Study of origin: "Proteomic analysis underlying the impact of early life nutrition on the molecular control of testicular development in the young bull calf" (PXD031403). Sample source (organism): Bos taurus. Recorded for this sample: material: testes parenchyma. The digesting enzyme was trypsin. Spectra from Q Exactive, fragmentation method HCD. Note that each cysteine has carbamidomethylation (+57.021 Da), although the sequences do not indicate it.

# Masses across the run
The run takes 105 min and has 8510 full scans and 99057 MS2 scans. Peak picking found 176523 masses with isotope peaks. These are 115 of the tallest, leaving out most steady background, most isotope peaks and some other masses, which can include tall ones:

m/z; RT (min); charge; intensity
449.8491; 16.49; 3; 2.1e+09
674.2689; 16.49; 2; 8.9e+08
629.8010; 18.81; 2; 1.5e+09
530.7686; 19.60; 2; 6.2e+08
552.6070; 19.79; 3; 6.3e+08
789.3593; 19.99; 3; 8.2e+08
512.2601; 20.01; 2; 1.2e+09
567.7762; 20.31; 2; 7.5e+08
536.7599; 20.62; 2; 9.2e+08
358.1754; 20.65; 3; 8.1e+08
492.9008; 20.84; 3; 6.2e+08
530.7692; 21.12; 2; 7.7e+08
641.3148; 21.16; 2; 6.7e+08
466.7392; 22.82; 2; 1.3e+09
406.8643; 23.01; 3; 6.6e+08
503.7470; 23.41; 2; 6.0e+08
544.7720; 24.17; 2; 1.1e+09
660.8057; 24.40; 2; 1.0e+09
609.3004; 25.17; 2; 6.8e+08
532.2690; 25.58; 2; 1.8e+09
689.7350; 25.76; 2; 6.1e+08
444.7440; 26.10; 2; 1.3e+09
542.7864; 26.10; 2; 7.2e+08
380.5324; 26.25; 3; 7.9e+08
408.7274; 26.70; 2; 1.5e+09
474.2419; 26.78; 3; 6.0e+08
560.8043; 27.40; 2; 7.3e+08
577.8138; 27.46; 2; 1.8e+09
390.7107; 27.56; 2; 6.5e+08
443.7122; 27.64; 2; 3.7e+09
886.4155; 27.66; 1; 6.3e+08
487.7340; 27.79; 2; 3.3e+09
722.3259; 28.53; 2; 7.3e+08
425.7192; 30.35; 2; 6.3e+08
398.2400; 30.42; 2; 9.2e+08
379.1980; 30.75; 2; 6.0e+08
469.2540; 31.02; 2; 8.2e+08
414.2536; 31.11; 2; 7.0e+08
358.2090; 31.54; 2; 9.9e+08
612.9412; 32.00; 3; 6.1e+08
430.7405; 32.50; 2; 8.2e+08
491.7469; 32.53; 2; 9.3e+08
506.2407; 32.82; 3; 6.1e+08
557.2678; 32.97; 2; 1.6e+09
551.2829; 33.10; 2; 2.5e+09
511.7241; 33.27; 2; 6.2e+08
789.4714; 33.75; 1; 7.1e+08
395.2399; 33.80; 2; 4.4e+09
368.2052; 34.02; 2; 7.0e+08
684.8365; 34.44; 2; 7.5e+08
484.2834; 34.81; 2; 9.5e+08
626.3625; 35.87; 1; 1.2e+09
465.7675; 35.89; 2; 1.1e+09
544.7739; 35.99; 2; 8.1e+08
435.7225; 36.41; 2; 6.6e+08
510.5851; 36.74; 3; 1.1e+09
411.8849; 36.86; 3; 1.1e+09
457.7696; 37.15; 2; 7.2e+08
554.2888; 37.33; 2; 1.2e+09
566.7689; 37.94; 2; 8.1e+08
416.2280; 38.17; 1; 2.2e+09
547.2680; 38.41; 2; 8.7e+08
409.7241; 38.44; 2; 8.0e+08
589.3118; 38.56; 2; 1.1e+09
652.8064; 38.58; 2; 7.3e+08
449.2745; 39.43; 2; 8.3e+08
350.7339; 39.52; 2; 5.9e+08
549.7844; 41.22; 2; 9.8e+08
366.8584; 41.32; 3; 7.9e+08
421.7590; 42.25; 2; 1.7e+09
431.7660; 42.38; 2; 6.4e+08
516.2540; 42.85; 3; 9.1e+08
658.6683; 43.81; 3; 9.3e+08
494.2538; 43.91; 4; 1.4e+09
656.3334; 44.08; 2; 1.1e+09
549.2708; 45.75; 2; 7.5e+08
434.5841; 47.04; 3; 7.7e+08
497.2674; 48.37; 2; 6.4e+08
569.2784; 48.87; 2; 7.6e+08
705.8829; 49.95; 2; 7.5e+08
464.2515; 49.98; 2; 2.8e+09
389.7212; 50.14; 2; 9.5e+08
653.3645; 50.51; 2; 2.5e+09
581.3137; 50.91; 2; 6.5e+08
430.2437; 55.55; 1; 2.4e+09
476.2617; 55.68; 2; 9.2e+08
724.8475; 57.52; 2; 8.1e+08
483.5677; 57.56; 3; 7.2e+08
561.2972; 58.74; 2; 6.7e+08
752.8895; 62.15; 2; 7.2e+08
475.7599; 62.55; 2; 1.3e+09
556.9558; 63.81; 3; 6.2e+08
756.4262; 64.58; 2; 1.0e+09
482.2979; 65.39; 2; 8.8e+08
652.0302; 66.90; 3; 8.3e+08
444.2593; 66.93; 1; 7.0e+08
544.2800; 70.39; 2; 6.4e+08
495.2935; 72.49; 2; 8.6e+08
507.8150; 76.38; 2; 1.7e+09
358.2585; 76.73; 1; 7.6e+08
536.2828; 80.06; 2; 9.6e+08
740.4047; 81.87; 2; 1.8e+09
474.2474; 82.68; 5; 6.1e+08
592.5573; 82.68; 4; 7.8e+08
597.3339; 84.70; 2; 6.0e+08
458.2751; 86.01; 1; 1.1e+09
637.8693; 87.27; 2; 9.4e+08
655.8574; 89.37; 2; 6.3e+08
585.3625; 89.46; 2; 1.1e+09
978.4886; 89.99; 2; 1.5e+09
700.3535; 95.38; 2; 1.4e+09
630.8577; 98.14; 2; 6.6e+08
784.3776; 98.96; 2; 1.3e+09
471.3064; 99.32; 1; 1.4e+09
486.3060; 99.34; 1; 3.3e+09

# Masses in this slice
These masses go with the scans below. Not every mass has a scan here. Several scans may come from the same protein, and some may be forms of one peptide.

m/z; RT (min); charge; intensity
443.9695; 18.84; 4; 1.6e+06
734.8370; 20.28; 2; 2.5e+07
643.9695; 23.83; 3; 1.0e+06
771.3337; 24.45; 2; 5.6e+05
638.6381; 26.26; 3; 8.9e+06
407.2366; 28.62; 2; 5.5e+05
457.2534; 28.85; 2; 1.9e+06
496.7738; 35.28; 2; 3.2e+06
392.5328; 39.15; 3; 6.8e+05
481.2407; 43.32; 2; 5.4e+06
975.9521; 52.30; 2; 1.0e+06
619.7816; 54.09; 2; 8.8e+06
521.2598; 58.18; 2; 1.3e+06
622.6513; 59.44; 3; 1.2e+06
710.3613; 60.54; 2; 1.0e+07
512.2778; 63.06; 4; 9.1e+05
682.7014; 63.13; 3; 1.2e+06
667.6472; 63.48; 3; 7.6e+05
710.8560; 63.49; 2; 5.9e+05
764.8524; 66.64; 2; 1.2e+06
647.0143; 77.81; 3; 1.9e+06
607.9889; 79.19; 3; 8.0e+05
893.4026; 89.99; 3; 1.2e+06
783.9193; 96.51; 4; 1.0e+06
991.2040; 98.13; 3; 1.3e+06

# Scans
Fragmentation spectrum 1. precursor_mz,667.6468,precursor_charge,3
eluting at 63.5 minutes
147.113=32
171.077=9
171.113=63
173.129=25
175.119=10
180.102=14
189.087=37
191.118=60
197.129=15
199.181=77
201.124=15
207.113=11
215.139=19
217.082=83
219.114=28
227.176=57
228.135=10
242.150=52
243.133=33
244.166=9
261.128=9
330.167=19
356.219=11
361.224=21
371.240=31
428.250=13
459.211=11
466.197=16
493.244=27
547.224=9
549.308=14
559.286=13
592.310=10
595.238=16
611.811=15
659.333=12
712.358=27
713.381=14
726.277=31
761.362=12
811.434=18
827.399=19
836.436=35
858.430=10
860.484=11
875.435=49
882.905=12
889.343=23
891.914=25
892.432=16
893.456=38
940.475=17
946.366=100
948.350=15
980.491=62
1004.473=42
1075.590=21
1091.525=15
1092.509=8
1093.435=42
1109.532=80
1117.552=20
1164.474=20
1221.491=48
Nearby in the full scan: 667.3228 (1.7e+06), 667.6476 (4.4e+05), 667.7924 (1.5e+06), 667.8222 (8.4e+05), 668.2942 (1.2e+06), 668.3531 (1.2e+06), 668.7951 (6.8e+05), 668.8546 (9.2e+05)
Top hit: AFEDDDITHVEGSVDPVR (0.90)
Peaks accounted for:
y1: 175.119
a2: 191.118
b2: 219.114
y3: 371.240
y13(2+): 712.358
y14-17(2+): 761.362
y15(2+): 827.399
y8: 858.430
y16-18(2+): 882.905
y16(2+): 891.914
y9-17: 940.475
Likely co-fragmented peptide: ILESGPFVSCVK (2+, m/z 668.35): y1 147.113, b2 227.176, b3 356.219, y4 493.244, y5 592.310, y7 836.436, y8 893.456, y9 980.491, y10 1109.532

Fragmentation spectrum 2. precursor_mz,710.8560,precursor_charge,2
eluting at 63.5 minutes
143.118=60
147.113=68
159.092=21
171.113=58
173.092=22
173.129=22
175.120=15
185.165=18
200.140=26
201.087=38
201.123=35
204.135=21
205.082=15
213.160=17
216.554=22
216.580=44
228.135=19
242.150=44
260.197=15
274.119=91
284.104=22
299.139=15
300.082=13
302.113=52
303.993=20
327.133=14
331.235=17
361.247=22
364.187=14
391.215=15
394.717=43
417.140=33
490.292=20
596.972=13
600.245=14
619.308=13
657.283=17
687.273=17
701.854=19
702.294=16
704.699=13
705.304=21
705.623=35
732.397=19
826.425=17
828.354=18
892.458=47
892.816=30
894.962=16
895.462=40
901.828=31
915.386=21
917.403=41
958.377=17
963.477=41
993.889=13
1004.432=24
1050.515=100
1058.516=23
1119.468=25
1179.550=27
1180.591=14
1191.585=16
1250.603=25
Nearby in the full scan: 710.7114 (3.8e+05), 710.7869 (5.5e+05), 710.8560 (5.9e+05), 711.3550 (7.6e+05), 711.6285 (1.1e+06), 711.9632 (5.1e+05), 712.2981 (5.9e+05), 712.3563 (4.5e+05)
Top hit: GLAESACQ(+0.98)LETLK (0.95)
Peaks accounted for:
a2: 143.118
y1: 147.113
b2: 171.113
b3: 242.150
y2: 260.197
y3: 361.247
y4: 490.292
parent-18(2+): 701.854
y7: 892.458
y8: 963.477
y9: 1050.515
y10: 1179.550
y11: 1250.603

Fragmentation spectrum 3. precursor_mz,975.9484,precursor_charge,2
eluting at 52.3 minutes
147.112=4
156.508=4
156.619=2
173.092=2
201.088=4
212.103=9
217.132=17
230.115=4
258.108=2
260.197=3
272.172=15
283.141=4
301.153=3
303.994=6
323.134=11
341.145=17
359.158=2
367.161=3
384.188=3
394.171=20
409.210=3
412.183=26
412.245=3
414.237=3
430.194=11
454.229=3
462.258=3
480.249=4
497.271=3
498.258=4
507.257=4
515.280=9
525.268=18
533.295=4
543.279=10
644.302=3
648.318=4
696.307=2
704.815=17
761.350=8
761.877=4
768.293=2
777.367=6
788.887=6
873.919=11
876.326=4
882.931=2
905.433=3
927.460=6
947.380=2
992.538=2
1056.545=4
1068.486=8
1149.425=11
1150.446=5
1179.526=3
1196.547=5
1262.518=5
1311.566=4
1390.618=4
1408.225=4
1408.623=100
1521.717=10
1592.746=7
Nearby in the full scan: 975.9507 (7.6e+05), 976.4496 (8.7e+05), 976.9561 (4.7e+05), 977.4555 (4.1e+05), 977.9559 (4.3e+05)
Top hit: EAGTALPDQYQEDASDIK (0.99)
Peaks accounted for:
y1: 147.112
a2: 173.092
b2: 201.088
a3: 230.115
b3: 258.108
y2: 260.197
AGTA internal: 301.153
b4-18: 341.145
b4: 359.158
b5-18: 412.183
b5: 430.194
LPDQ internal: 454.229
y4: 462.258
y5-18: 515.280
b6-18: 525.268
y5: 533.295
b6: 543.279
y6: 648.318
y12-17(2+): 696.307
y12(2+): 704.815
y13(2+): 761.350
y7: 777.367
y8: 905.433
y9: 1068.486
y10-17: 1179.526
y10: 1196.547
y11: 1311.566
y12-18: 1390.618
y12: 1408.623
y13: 1521.717
y14: 1592.746

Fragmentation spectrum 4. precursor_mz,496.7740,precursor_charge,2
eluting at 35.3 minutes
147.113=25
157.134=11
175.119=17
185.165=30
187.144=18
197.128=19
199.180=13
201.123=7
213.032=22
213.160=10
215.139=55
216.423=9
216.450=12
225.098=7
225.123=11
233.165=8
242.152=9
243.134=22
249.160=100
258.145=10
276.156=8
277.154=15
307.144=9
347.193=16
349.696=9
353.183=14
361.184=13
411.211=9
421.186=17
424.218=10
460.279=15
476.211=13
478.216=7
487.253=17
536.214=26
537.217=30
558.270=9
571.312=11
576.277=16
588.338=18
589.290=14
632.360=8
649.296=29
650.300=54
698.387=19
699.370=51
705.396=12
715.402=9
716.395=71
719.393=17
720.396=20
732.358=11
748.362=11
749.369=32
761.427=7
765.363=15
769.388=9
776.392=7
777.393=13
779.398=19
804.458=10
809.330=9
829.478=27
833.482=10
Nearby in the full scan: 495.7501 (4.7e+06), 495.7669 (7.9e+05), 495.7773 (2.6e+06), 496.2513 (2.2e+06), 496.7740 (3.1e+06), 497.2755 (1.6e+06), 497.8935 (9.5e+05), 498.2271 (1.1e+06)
Top hit: YLQQLAEK (0.99)
Peaks accounted for:
y1: 147.113
a2: 249.160
y2-18: 258.145
y2: 276.156
b2: 277.154
y3: 347.193
y6-18(2+): 349.696
y4: 460.279
y5-17: 571.312
y5: 588.338
y6-18: 698.387
y6: 716.395
y7: 829.478

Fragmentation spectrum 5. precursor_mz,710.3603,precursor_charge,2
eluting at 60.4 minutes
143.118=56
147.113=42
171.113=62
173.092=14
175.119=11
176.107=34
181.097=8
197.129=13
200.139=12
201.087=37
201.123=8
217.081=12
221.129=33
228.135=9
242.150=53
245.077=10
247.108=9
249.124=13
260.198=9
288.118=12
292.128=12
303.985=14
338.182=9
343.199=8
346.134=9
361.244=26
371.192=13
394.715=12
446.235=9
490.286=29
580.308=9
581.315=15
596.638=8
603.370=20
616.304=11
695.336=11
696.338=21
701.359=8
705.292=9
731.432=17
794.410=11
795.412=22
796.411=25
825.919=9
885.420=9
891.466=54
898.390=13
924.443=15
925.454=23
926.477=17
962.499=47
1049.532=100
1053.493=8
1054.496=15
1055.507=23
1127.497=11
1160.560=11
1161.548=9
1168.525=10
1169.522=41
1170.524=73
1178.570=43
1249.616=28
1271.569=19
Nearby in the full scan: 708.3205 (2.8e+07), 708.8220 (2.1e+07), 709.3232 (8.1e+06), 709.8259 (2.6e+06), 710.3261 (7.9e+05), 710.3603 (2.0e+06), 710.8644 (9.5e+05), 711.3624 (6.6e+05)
Compared with scan 2, this peptide measures about 0.99 Da lighter. Shared peaks include scan 2's b2, b3, y1, y2, y3 and y4. Shifted by that mass: scan 2's y7 to 891.466, y8 to 962.499, y9 to 1049.532, y10 to 1178.570, y11 to 1249.616.
Top hit: GLAESACQLETLK (0.99)
Peaks accounted for:
a2: 143.118
y1: 147.113
b2: 171.113
AE-28 internal: 173.092
AE internal: 201.087
ES internal: 217.081
b3: 242.150
y2: 260.198
AES internal: 288.118
a4: 343.199
y3: 361.244
b4: 371.192
y7(2+): 446.235
y4: 490.286
y5: 603.370
y11-18(2+): 616.304
parent-18(2+): 701.359
y6: 731.432
y7: 891.466
y8: 962.499
y9: 1049.532
y10-18: 1160.560
y10-17: 1161.548
y10: 1178.570
y11: 1249.616

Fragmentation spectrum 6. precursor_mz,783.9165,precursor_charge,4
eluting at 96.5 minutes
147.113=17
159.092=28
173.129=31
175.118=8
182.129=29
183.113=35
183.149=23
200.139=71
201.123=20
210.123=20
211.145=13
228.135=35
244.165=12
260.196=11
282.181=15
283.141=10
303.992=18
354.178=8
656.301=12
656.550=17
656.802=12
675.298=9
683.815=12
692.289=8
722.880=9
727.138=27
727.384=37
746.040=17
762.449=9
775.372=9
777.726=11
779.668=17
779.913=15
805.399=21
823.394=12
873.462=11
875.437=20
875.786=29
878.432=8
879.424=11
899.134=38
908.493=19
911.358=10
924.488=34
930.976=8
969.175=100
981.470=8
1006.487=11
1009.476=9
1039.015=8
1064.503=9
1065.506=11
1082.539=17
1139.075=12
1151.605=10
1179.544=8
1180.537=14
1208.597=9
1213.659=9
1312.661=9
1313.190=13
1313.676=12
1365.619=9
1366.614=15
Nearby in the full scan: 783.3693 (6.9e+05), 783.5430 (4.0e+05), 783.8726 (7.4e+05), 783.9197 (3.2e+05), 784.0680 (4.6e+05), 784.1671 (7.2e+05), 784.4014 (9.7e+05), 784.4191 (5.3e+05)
Top hit: QVPIAPLHLSSEDGSDRLSTPELTSLLEK (0.90)
Peaks accounted for:
y1: 147.113
a2: 200.139
b2-18: 210.123
b2: 228.135
PIA internal: 282.181
b14(2+): 722.880
y27(4+): 727.138
y27(4+) M+1: 727.384
parent-17(4+): 779.668
parent-17(4+) M+1: 779.913
y22(3+): 805.399
y16(2+): 873.462
y24(3+): 875.437
y25(3+): 899.134
y17(2+): 930.976
y27(3+): 969.175
y19(2+): 1039.015
y20(2+): 1082.539
y21(2+): 1139.075
y24(2+): 1312.661

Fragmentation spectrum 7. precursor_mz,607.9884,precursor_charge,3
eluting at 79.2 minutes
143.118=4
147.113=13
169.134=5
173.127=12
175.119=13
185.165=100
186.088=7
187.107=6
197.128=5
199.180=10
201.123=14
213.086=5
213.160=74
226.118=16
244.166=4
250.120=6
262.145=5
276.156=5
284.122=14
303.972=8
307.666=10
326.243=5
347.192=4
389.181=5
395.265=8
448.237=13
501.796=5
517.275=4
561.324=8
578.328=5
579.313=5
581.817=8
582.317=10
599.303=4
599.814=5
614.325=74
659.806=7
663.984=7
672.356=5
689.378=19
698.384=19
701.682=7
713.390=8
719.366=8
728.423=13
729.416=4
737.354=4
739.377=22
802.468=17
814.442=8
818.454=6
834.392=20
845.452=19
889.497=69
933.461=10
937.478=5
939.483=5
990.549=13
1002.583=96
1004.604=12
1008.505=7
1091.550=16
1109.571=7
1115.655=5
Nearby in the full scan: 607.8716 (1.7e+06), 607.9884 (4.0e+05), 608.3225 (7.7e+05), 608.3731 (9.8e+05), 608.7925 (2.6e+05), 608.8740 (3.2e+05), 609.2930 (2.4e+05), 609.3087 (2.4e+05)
Top hit: VRDVLDFYTVPVQDR (0.99)
Peaks accounted for:
y1: 175.119
y5(2+): 307.666
y4: 517.275
y5: 614.325
b6: 698.384
y6: 713.390
y7: 814.442
b7: 845.452
b8: 1008.505
b9-18: 1091.550
b9: 1109.571
Likely co-fragmented peptide: VIISLQLTAEK (2+, m/z 607.87): y1 147.113, b2 213.160, y2 276.156, b3 326.243, y3 347.192, y4 448.237, y5 561.324, y6 689.378, y7 802.468, y8 889.497, y9 1002.583

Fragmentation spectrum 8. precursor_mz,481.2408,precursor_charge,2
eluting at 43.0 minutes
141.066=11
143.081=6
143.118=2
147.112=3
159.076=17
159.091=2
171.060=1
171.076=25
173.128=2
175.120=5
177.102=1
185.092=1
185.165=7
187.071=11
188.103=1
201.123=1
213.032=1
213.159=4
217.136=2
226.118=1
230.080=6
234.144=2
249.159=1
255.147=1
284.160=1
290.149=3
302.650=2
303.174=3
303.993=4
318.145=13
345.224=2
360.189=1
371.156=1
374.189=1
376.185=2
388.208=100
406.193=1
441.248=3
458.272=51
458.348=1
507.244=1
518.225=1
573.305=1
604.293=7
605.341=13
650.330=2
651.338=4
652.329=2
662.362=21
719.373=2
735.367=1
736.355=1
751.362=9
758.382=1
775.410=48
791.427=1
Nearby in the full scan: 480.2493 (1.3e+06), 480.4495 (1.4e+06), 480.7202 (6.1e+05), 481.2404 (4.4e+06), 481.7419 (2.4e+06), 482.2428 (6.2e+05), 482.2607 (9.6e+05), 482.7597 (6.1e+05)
Top hit: GEP(+15.99)GFP(+15.99)GLR (0.90)
Peaks accounted for:
P(+15.99)G-28 internal: 143.081
a2: 159.076
P(+15.99)G internal: 171.076
y1: 175.120
b2: 187.071
P(+15.99)GL internal: 284.160
y5(2+): 303.174
P(+15.99)GF internal: 318.145
y3: 345.224
y7(2+): 388.208
y4-17: 441.248
y4: 458.272
y5: 605.341
y6: 662.362
y7-17: 758.382
y7: 775.410

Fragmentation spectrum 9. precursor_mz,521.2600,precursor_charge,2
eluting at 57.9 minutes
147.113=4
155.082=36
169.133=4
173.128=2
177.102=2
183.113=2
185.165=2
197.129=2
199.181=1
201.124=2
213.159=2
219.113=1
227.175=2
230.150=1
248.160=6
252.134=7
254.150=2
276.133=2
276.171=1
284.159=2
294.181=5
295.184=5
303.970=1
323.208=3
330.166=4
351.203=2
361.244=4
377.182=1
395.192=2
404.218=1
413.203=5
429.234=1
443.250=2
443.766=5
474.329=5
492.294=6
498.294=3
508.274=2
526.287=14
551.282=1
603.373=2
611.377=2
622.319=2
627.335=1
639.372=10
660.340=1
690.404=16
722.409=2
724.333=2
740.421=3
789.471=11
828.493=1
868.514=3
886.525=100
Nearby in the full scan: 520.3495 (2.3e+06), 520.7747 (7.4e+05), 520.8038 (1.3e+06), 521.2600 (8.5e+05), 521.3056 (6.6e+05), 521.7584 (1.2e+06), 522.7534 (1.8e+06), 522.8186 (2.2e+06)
Top hit: GFIM(+15.99)AEVMK (0.60); GFIMAEVM(+15.99)K (0.30)
Positional isomers that this scan does not fully resolve.
Peaks accounted for, assuming the first:
y1: 147.113
a2: 177.102
y6-64: 660.340
y6: 724.333

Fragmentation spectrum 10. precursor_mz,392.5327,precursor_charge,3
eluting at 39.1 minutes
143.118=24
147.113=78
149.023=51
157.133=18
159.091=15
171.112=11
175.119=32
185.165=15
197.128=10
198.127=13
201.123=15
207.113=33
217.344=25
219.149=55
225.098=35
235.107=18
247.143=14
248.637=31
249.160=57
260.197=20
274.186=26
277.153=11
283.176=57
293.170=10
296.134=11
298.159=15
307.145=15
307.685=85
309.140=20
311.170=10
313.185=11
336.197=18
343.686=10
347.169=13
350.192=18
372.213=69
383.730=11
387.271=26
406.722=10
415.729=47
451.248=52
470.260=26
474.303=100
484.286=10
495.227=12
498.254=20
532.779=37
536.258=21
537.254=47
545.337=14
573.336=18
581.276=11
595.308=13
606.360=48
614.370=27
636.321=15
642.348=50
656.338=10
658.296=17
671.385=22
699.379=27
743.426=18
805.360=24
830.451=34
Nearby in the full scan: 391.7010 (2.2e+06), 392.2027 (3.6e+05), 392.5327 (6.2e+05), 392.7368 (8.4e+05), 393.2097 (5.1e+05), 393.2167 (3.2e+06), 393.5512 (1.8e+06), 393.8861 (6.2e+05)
Top hit: SHWLGPSYTK (0.90)
Peaks accounted for:
y1: 147.113
imm W: 159.091
b2: 225.098
y5(2+): 298.159
y4: 498.254
b5: 581.276
y5: 595.308

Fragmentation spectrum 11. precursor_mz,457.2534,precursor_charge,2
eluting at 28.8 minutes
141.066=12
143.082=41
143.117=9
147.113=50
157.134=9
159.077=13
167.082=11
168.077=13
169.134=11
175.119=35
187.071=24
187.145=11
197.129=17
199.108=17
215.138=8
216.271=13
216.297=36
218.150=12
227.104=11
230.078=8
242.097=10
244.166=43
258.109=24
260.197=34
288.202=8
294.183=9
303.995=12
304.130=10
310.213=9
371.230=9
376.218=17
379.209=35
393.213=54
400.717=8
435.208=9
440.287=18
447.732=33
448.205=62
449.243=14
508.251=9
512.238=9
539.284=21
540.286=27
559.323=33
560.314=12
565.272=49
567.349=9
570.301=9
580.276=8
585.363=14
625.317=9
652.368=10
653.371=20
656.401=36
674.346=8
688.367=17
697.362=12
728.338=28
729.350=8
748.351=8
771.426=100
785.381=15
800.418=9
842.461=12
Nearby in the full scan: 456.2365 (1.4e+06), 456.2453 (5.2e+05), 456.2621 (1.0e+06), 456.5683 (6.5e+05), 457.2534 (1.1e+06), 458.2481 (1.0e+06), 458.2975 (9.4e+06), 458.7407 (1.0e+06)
Top hit: AADAEPVLK (0.99)
Peaks accounted for:
b2: 143.082
y1: 147.113
b3: 258.109
y2: 260.197
PVL internal: 310.213
y5-18: 567.349
y5: 585.363
y6: 656.401
y7: 771.426
y8: 842.461
Likely co-fragmented peptide: QGYGEGFR (2+, m/z 457.21): y1 175.119, y3 379.209, y4 508.251, y5 565.272, y6 728.338

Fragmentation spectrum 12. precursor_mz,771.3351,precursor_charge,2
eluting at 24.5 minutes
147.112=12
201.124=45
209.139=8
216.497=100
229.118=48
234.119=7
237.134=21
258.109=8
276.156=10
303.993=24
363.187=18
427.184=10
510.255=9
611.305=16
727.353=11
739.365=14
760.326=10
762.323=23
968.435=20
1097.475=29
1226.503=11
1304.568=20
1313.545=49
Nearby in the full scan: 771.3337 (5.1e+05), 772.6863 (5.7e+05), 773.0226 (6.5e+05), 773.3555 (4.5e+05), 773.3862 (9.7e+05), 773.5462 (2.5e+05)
Top hit: VESEENDQTFSEK (0.99)
Peaks accounted for:
y1: 147.112
a2: 201.124
b2: 229.118
y2: 276.156
y3: 363.187
b4-18: 427.184
y4: 510.255
y5: 611.305
y6: 739.365
parent-18(2+): 762.323
y8: 968.435
y9: 1097.475
y10: 1226.503
y11: 1313.545

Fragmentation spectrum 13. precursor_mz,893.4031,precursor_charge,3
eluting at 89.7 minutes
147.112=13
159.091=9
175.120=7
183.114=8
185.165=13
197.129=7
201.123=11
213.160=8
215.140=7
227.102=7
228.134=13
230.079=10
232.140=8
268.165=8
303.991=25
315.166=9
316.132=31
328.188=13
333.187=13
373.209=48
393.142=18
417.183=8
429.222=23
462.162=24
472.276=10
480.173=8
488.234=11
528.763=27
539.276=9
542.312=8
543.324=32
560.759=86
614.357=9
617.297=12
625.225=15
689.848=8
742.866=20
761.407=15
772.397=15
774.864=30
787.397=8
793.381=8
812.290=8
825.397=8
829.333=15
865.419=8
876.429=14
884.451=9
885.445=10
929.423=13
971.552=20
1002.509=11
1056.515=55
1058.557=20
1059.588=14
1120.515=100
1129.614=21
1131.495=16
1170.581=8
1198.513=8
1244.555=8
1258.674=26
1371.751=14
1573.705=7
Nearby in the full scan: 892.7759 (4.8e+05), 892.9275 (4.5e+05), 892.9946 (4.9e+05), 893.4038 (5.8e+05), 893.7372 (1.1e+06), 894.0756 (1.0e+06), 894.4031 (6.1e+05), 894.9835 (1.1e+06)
Top hit: NDYSYWLSTPAM(+15.99)IPM(+15.99)DM(+15.99)APITGR (0.45); NDYSYWLSTP(+15.99)AMIPM(+15.99)DM(+15.99)APITGR (0.15); NDYSYWLSTPAM(+15.99)IP(+15.99)MDM(+15.99)APITGR (0.10)
Positional isomers that this scan does not fully resolve.
Peaks accounted for, assuming the first:
imm W: 159.091
y1: 175.120
b2: 230.079
y2: 232.140
PAM(+15.99) internal: 316.132
y3: 333.187
b3: 393.142
TPAM(+15.99) internal: 417.183
b4-18: 462.162
b4: 480.173
y10-64(2+): 528.763
y5: 543.324
y10(2+): 560.759
y6: 614.357
y11(2+): 617.297
b5-18: 625.225
y14-64(2+): 742.866
y7: 761.407
y14(2+): 774.864
b6-17: 812.290
y15(2+): 825.397
y8: 876.429
y10-64: 1056.515
y10: 1120.515

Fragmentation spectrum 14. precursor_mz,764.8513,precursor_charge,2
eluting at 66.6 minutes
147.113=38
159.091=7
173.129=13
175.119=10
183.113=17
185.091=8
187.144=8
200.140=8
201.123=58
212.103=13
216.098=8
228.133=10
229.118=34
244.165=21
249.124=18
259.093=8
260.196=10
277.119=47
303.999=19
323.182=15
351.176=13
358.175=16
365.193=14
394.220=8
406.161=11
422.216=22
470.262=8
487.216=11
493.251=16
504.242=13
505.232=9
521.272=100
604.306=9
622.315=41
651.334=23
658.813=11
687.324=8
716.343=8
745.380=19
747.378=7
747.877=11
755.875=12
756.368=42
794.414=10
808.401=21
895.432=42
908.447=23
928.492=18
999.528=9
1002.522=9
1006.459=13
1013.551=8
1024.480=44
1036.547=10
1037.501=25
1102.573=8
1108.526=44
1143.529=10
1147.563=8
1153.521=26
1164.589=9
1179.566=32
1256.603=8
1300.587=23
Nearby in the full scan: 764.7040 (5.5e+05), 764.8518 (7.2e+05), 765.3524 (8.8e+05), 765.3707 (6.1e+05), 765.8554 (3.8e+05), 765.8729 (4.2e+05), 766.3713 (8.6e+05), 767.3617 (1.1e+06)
Top hit: EVFEESWTPNYK (0.99)
Peaks accounted for:
y1: 147.113
imm W: 159.091
a2: 201.123
PN internal: 212.103
b2: 229.118
FE-28 internal: 249.124
EE internal: 259.093
FE internal: 277.119
b3-18: 358.175
FEE internal: 406.161
b4-18: 487.216
y4-17: 504.242
b4: 505.232
y4: 521.272
y5-18: 604.306
y5: 622.315
y6: 808.401
y7: 895.432
y8-18: 1006.459
y8: 1024.480
y9: 1153.521
y10: 1300.587
Likely co-fragmented peptide: VGGHAAEYGAEALER (2+, m/z 765.37): y1 175.119, b4 351.176, b5 422.216, b6 493.251, y7 745.380, y8 908.447, y10 1108.526, y11 1179.566

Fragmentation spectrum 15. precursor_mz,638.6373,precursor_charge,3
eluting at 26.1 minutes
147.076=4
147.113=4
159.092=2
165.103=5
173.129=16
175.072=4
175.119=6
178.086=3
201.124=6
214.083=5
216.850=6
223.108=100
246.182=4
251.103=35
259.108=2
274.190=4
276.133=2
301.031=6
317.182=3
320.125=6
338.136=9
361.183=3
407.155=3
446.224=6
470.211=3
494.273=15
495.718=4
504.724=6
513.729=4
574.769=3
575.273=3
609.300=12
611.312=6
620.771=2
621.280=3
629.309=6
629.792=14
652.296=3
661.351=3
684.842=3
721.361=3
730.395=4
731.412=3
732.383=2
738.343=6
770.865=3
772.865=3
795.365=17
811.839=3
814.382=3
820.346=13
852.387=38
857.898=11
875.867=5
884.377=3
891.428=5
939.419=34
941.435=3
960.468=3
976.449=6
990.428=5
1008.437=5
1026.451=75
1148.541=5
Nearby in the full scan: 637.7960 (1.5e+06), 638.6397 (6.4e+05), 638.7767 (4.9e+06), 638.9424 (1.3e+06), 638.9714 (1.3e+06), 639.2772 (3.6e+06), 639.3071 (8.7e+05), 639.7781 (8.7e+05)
Top hit: SGPAGPEGLP(+15.99)GSP(+15.99)GPP(+15.99)GHP(+15.99)GK (0.25)
Peaks accounted for:
y1: 147.113
y3(2+): 159.092
y3: 317.182
y7(2+): 361.183
y9(2+): 446.224
y12(2+): 574.769
y12(2+) M+1: 575.273
y7: 721.361
y16(2+): 772.865
y9: 891.428
y10-18: 960.468
y12: 1148.541

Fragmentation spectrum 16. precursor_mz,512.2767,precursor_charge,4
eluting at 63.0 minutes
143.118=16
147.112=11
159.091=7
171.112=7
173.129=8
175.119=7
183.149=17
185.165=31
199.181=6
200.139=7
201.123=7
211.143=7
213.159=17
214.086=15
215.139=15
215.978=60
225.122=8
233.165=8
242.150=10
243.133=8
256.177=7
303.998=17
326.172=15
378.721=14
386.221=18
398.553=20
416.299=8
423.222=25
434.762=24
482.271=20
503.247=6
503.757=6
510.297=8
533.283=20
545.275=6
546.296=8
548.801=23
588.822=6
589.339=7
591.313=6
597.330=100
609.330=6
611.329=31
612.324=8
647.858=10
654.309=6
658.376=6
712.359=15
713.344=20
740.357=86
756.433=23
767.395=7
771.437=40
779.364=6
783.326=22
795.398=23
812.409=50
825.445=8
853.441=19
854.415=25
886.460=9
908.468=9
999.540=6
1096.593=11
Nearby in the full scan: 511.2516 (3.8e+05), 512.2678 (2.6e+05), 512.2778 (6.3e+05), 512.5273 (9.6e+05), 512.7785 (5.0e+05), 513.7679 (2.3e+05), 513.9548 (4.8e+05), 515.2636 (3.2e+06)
Top hit: RVPEEELPPLDPEEIRK (0.99)
Peaks accounted for:
y1: 147.112
y3-17(2+): 200.139
b2: 256.177
VPE internal: 326.172
y6(2+): 386.221
y10(3+): 398.553
y3: 416.299
PPLD internal: 423.222
b4: 482.271
y9(2+): 548.801
y10-17(2+): 588.822
y10(2+): 597.330
a6: 712.359
b6: 740.357
y6: 771.437
a7: 825.445
b7: 853.441
y7: 886.460
y8: 999.540
y9: 1096.593

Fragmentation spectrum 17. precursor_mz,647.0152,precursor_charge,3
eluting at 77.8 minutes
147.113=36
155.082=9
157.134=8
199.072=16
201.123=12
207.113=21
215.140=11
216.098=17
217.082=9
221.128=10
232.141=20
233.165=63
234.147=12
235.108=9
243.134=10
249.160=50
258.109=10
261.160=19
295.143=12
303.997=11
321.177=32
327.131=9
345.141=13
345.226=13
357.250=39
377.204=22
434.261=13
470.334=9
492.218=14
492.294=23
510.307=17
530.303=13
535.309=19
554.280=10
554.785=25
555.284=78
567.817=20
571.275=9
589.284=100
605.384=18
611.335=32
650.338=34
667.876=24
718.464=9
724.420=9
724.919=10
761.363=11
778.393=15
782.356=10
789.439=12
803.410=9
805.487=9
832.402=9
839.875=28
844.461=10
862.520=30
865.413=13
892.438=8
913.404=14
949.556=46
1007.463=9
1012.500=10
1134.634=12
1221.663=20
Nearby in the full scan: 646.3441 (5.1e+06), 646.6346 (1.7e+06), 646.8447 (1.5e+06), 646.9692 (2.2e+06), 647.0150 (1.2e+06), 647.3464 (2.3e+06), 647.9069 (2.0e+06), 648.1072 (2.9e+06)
Top hit: FSQELLSN(+0.98)GQLNHLPLK (0.95)
Peaks accounted for:
y1: 147.113
a2: 207.113
b2: 235.108
SQE-18 internal: 327.131
SQE internal: 345.141
y3: 357.250
y4: 470.334
y9(2+): 510.307
y10(2+): 567.817
y11(2+): 611.335
y12(2+): 667.876
y13(2+): 724.420
y13(2+) M+1: 724.919
y15-17(2+): 844.461
y10: 1134.634
y11: 1221.663

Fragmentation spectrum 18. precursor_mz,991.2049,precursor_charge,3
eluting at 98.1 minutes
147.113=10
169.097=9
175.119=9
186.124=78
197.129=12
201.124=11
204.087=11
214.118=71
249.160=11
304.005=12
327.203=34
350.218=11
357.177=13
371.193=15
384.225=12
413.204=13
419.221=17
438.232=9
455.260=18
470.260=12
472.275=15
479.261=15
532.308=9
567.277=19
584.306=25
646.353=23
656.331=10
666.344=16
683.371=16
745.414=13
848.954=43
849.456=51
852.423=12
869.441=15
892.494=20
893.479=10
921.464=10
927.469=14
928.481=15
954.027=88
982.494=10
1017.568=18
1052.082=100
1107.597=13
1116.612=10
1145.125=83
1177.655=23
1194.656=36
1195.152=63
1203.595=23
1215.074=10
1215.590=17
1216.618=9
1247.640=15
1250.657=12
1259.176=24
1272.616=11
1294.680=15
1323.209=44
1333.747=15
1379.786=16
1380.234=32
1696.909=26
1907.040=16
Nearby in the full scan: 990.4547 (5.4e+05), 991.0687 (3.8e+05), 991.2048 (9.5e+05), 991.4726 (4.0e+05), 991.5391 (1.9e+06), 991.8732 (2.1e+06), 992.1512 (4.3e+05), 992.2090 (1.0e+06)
Top hit: NVLGAEVGEPVPLPEHGVSVVFVNLGNTK (0.99)
Peaks accounted for:
y1: 147.113
a2: 186.124
PV internal: 197.129
b2: 214.118
b3: 327.203
GAEV internal: 357.177
LGAE internal: 371.193
b4: 384.225
y4: 419.221
b5-17: 438.232
b5: 455.260
y5: 532.308
b6-17: 567.277
b6: 584.306
y6: 646.353
b7-17: 666.344
b7: 683.371
y7: 745.414
y16(2+): 848.954
y16(2+) M+1: 849.456
b9-17: 852.423
b9: 869.441
y8: 892.494
y18(2+): 954.027
b20-17(2+): 982.494
y20(2+): 1052.082
y21-18(2+): 1107.597
y21(2+): 1116.612
y22(2+): 1145.125
y11: 1177.655
y23(2+): 1194.656
y23(2+) M+1: 1195.152
y24-17(2+): 1250.657
y24(2+): 1259.176
y25(2+): 1294.680
y26(2+): 1323.209
y13: 1333.747
y16: 1696.909
y18: 1907.040

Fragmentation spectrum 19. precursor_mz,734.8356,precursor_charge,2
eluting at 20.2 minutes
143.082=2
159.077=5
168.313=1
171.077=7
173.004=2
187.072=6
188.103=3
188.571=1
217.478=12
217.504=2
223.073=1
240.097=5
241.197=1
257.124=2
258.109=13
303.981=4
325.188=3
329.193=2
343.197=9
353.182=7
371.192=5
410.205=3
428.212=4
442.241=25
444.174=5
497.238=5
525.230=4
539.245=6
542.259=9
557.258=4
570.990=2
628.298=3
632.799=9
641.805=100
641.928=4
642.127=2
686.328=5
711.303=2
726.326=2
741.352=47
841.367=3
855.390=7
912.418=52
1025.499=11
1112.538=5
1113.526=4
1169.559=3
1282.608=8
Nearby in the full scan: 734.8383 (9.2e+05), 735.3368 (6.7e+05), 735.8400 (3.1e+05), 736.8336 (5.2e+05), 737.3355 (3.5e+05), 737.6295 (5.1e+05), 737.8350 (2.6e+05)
Top hit: GEP(+15.99)GSIGNP(+15.99)GEP(+15.99)GPR (0.75)
Peaks accounted for:
P(+15.99)G-28 internal: 143.082
a2: 159.077
P(+15.99)G internal: 171.077
b2: 187.072
P(+15.99)GS-18 internal: 240.097
P(+15.99)GS internal: 258.109
y3: 329.193
P(+15.99)GSI internal: 371.192
P(+15.99)GSIG internal: 428.212
y4: 442.241
b5: 444.174
b6-18: 539.245
P(+15.99)GSIGN internal: 542.259
b6: 557.258
y6: 628.298
y13-18(2+): 632.799
y13(2+): 641.805
b8-17: 711.303
parent-17(2+): 726.326
y7: 741.352
b9: 841.367
y8: 855.390
y9: 912.418
y10: 1025.499
y11: 1112.538
y12: 1169.559
y13: 1282.608

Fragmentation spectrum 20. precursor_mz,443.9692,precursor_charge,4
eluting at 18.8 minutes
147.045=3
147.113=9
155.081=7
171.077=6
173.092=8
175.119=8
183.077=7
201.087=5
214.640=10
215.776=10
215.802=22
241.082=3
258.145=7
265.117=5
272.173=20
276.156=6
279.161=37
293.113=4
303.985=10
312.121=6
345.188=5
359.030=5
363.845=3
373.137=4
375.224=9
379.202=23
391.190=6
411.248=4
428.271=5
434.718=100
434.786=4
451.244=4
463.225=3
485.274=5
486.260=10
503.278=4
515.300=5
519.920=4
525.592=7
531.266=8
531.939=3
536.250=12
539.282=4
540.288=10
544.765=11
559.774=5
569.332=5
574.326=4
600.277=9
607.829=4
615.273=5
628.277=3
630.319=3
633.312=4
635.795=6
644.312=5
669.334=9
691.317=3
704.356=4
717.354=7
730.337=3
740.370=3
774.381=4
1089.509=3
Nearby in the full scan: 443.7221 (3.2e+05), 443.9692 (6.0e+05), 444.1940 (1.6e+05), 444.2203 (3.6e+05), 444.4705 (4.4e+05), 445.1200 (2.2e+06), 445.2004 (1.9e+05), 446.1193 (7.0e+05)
Top hit: YEEHVREQQAQVEK (0.99)
Peaks accounted for:
y1: 147.113
y2-18: 258.145
a2: 265.117
y2: 276.156
b2: 293.113
y3: 375.224
y11(3+): 451.244
y4-18: 485.274
y4-17: 486.260
y4: 503.278
b8(2+): 536.250
y5: 574.326
b9(2+): 600.277
y10(2+): 607.829
b10(2+): 635.795
b11-17(2+): 691.317

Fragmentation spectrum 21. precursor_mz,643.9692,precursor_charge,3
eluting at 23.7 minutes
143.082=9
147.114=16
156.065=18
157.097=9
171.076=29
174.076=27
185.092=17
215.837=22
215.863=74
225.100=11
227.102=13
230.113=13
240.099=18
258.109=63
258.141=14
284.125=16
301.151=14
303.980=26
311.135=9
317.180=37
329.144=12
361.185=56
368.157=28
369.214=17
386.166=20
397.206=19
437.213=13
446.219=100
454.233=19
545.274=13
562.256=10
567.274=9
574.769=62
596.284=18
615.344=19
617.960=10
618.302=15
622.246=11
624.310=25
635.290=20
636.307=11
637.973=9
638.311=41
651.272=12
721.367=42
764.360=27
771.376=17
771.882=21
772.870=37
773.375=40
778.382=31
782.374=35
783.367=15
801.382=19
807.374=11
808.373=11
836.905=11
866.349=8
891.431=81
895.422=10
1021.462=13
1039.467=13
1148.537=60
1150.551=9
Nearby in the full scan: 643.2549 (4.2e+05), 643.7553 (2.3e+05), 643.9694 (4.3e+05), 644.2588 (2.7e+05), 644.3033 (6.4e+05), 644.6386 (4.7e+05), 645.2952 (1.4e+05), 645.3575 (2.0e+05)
Top hit: SGP(+15.99)AGPEGLP(+15.99)GSP(+15.99)GPP(+15.99)GHP(+15.99)GK (0.70)
Peaks accounted for:
GP(+15.99)-28 internal: 143.082
y1: 147.114
P(+15.99)A-28 internal: 157.097
GP(+15.99) internal: 171.076
P(+15.99)A internal: 185.092
PE internal: 227.102
a3: 230.113
b3-18: 240.099
b3: 258.109
GPE internal: 284.125
a4: 301.151
b4-18: 311.135
y3: 317.180
b4: 329.144
y7(2+): 361.185
b5-18: 368.157
b5: 386.166
PEGL internal: 397.206
y4-17: 437.213
y9(2+): 446.219
y4: 454.233
PEGLP(+15.99)G internal: 567.274
y12(2+): 574.769
y6: 624.310
parent-18(3+): 637.973
b8-18: 651.272
y7: 721.367
b9-18: 764.360
y16(2+): 772.870
y16(2+) M+1: 773.375
y8: 778.382
b9: 782.374
y17(2+): 801.382
b18(2+): 807.374
y18(2+): 836.905
y9: 891.431
b10: 895.422
b12-18: 1021.462
b12: 1039.467
y12: 1148.537

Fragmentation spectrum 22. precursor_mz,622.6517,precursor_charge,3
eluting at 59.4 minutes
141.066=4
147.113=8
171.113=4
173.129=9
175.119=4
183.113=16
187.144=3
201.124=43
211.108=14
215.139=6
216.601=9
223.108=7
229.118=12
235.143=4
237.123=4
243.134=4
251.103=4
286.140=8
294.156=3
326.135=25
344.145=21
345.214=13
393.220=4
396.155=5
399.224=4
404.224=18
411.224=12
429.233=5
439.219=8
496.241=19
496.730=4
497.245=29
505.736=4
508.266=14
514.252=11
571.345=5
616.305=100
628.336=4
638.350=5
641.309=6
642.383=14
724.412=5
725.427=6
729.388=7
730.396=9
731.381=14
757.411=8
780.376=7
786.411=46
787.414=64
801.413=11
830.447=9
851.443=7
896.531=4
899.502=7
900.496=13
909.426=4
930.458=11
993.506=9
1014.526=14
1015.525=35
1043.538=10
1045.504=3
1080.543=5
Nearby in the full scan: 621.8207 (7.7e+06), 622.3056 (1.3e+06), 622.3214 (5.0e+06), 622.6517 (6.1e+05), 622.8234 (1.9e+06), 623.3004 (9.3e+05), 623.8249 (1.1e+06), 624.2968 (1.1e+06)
Top hit: RNPEPWETVDPTVPTK (0.90)
Peaks accounted for:
y1: 147.113
y3: 345.214
b8-18(2+): 496.730
b4: 497.245
b8(2+): 505.736
y6: 642.383
y7: 757.411
b6: 780.376
b7: 909.426
Likely co-fragmented peptide: YSYVCPDLVK (2+, m/z 622.31): b2 251.103, y5 571.345, y6 731.381, y7 830.447, y8 993.506, y9 1080.543

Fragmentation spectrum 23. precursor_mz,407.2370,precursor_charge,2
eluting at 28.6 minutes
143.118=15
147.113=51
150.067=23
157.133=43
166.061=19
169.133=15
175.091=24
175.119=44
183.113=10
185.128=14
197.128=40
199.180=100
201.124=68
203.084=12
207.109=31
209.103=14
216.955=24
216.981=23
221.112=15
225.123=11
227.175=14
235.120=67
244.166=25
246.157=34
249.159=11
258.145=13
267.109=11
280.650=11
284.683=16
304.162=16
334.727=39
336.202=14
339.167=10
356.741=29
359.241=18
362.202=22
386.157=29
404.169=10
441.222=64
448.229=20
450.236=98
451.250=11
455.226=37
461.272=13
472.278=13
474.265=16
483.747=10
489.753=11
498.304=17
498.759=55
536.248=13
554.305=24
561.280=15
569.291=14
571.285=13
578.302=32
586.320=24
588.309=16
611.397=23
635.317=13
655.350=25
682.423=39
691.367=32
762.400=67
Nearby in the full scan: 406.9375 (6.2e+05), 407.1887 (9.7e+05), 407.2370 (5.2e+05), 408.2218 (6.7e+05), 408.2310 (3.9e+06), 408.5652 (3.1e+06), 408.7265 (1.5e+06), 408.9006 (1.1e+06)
Top hit: MAITHLK (0.90)
Peaks accounted for:
y1: 147.113
a2: 175.091
b2: 203.084
y4: 498.304
y6: 682.423

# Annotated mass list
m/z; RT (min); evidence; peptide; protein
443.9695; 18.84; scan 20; YEEHVREQQAQVEK; SF3B2
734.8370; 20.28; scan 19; GEP(+15.99)GSIGNP(+15.99)GEP(+15.99)GPR (uncertain); COL4A3, if the peptide is right
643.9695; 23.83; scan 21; SGP(+15.99)AGPEGLP(+15.99)GSP(+15.99)GPP(+15.99)GHP(+15.99)GK (uncertain); COL4A3, if the peptide is right
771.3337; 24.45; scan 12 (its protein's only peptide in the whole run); VESEENDQTFSEK; SFR1 (rests on one peptide)
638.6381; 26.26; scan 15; SGPAGPEGLP(+15.99)GSP(+15.99)GPP(+15.99)GHP(+15.99)GK (only a guess); COL4A3, if the peptide is right
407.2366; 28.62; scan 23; MAITHLK; EXOC2
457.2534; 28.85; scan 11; AADAEPVLK; SIKE1
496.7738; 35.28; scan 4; YLQQLAEK; AMPD2
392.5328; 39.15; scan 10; SHWLGPSYTK; AMPD2
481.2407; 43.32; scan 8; GEP(+15.99)GFP(+15.99)GLR; COL4A3
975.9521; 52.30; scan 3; EAGTALPDQYQEDASDIK; SIKE1
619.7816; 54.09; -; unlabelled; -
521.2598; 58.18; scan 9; GFIM(+15.99)AEVMK (site uncertain); OLA1
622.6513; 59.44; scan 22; RNPEPWETVDPTVPTK; C10H15orf48
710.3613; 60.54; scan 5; GLAESACQLETLK; RNH1
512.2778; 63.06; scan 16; RVPEEELPPLDPEEIRK; RAVER1
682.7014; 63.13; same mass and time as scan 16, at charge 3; RVPEEELPPLDPEEIRK; RAVER1
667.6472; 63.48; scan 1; AFEDDDITHVEGSVDPVR; OLA1
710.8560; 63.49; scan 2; GLAESACQ(+0.98)LETLK; RNH1
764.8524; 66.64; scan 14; EVFEESWTPNYK; CTHRC1
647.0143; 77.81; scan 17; FSQELLSN(+0.98)GQLNHLPLK; UBTF
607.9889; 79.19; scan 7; VRDVLDFYTVPVQDR; MRPL50
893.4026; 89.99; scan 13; NDYSYWLSTPAM(+15.99)IPM(+15.99)DM(+15.99)APITGR (only a guess); COL4A3, if the peptide is right
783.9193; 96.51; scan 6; QVPIAPLHLSSEDGSDRLSTPELTSLLEK; M-RIP
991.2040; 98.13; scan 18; NVLGAEVGEPVPLPEHGVSVVFVNLGNTK; MCEE

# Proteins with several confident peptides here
- Scans 1 and 9: 2 peptides of Obg-like ATPase 1 (OLA1, Q2HJ33). These scans cover residues 126-143 and 341-349 of its 396 residues.
- Scans 3 and 11: 2 peptides of Suppressor of IKBKE 1 (SIKE1, Q0VCF3). These scans cover residues 45-62 and 121-129 of its 207 residues.
- Scans 4 and 10: 2 peptides of AMP deaminase (AMPD2, A0A3Q1M723). These scans cover residues 216-223 and 770-779 of its 836 residues.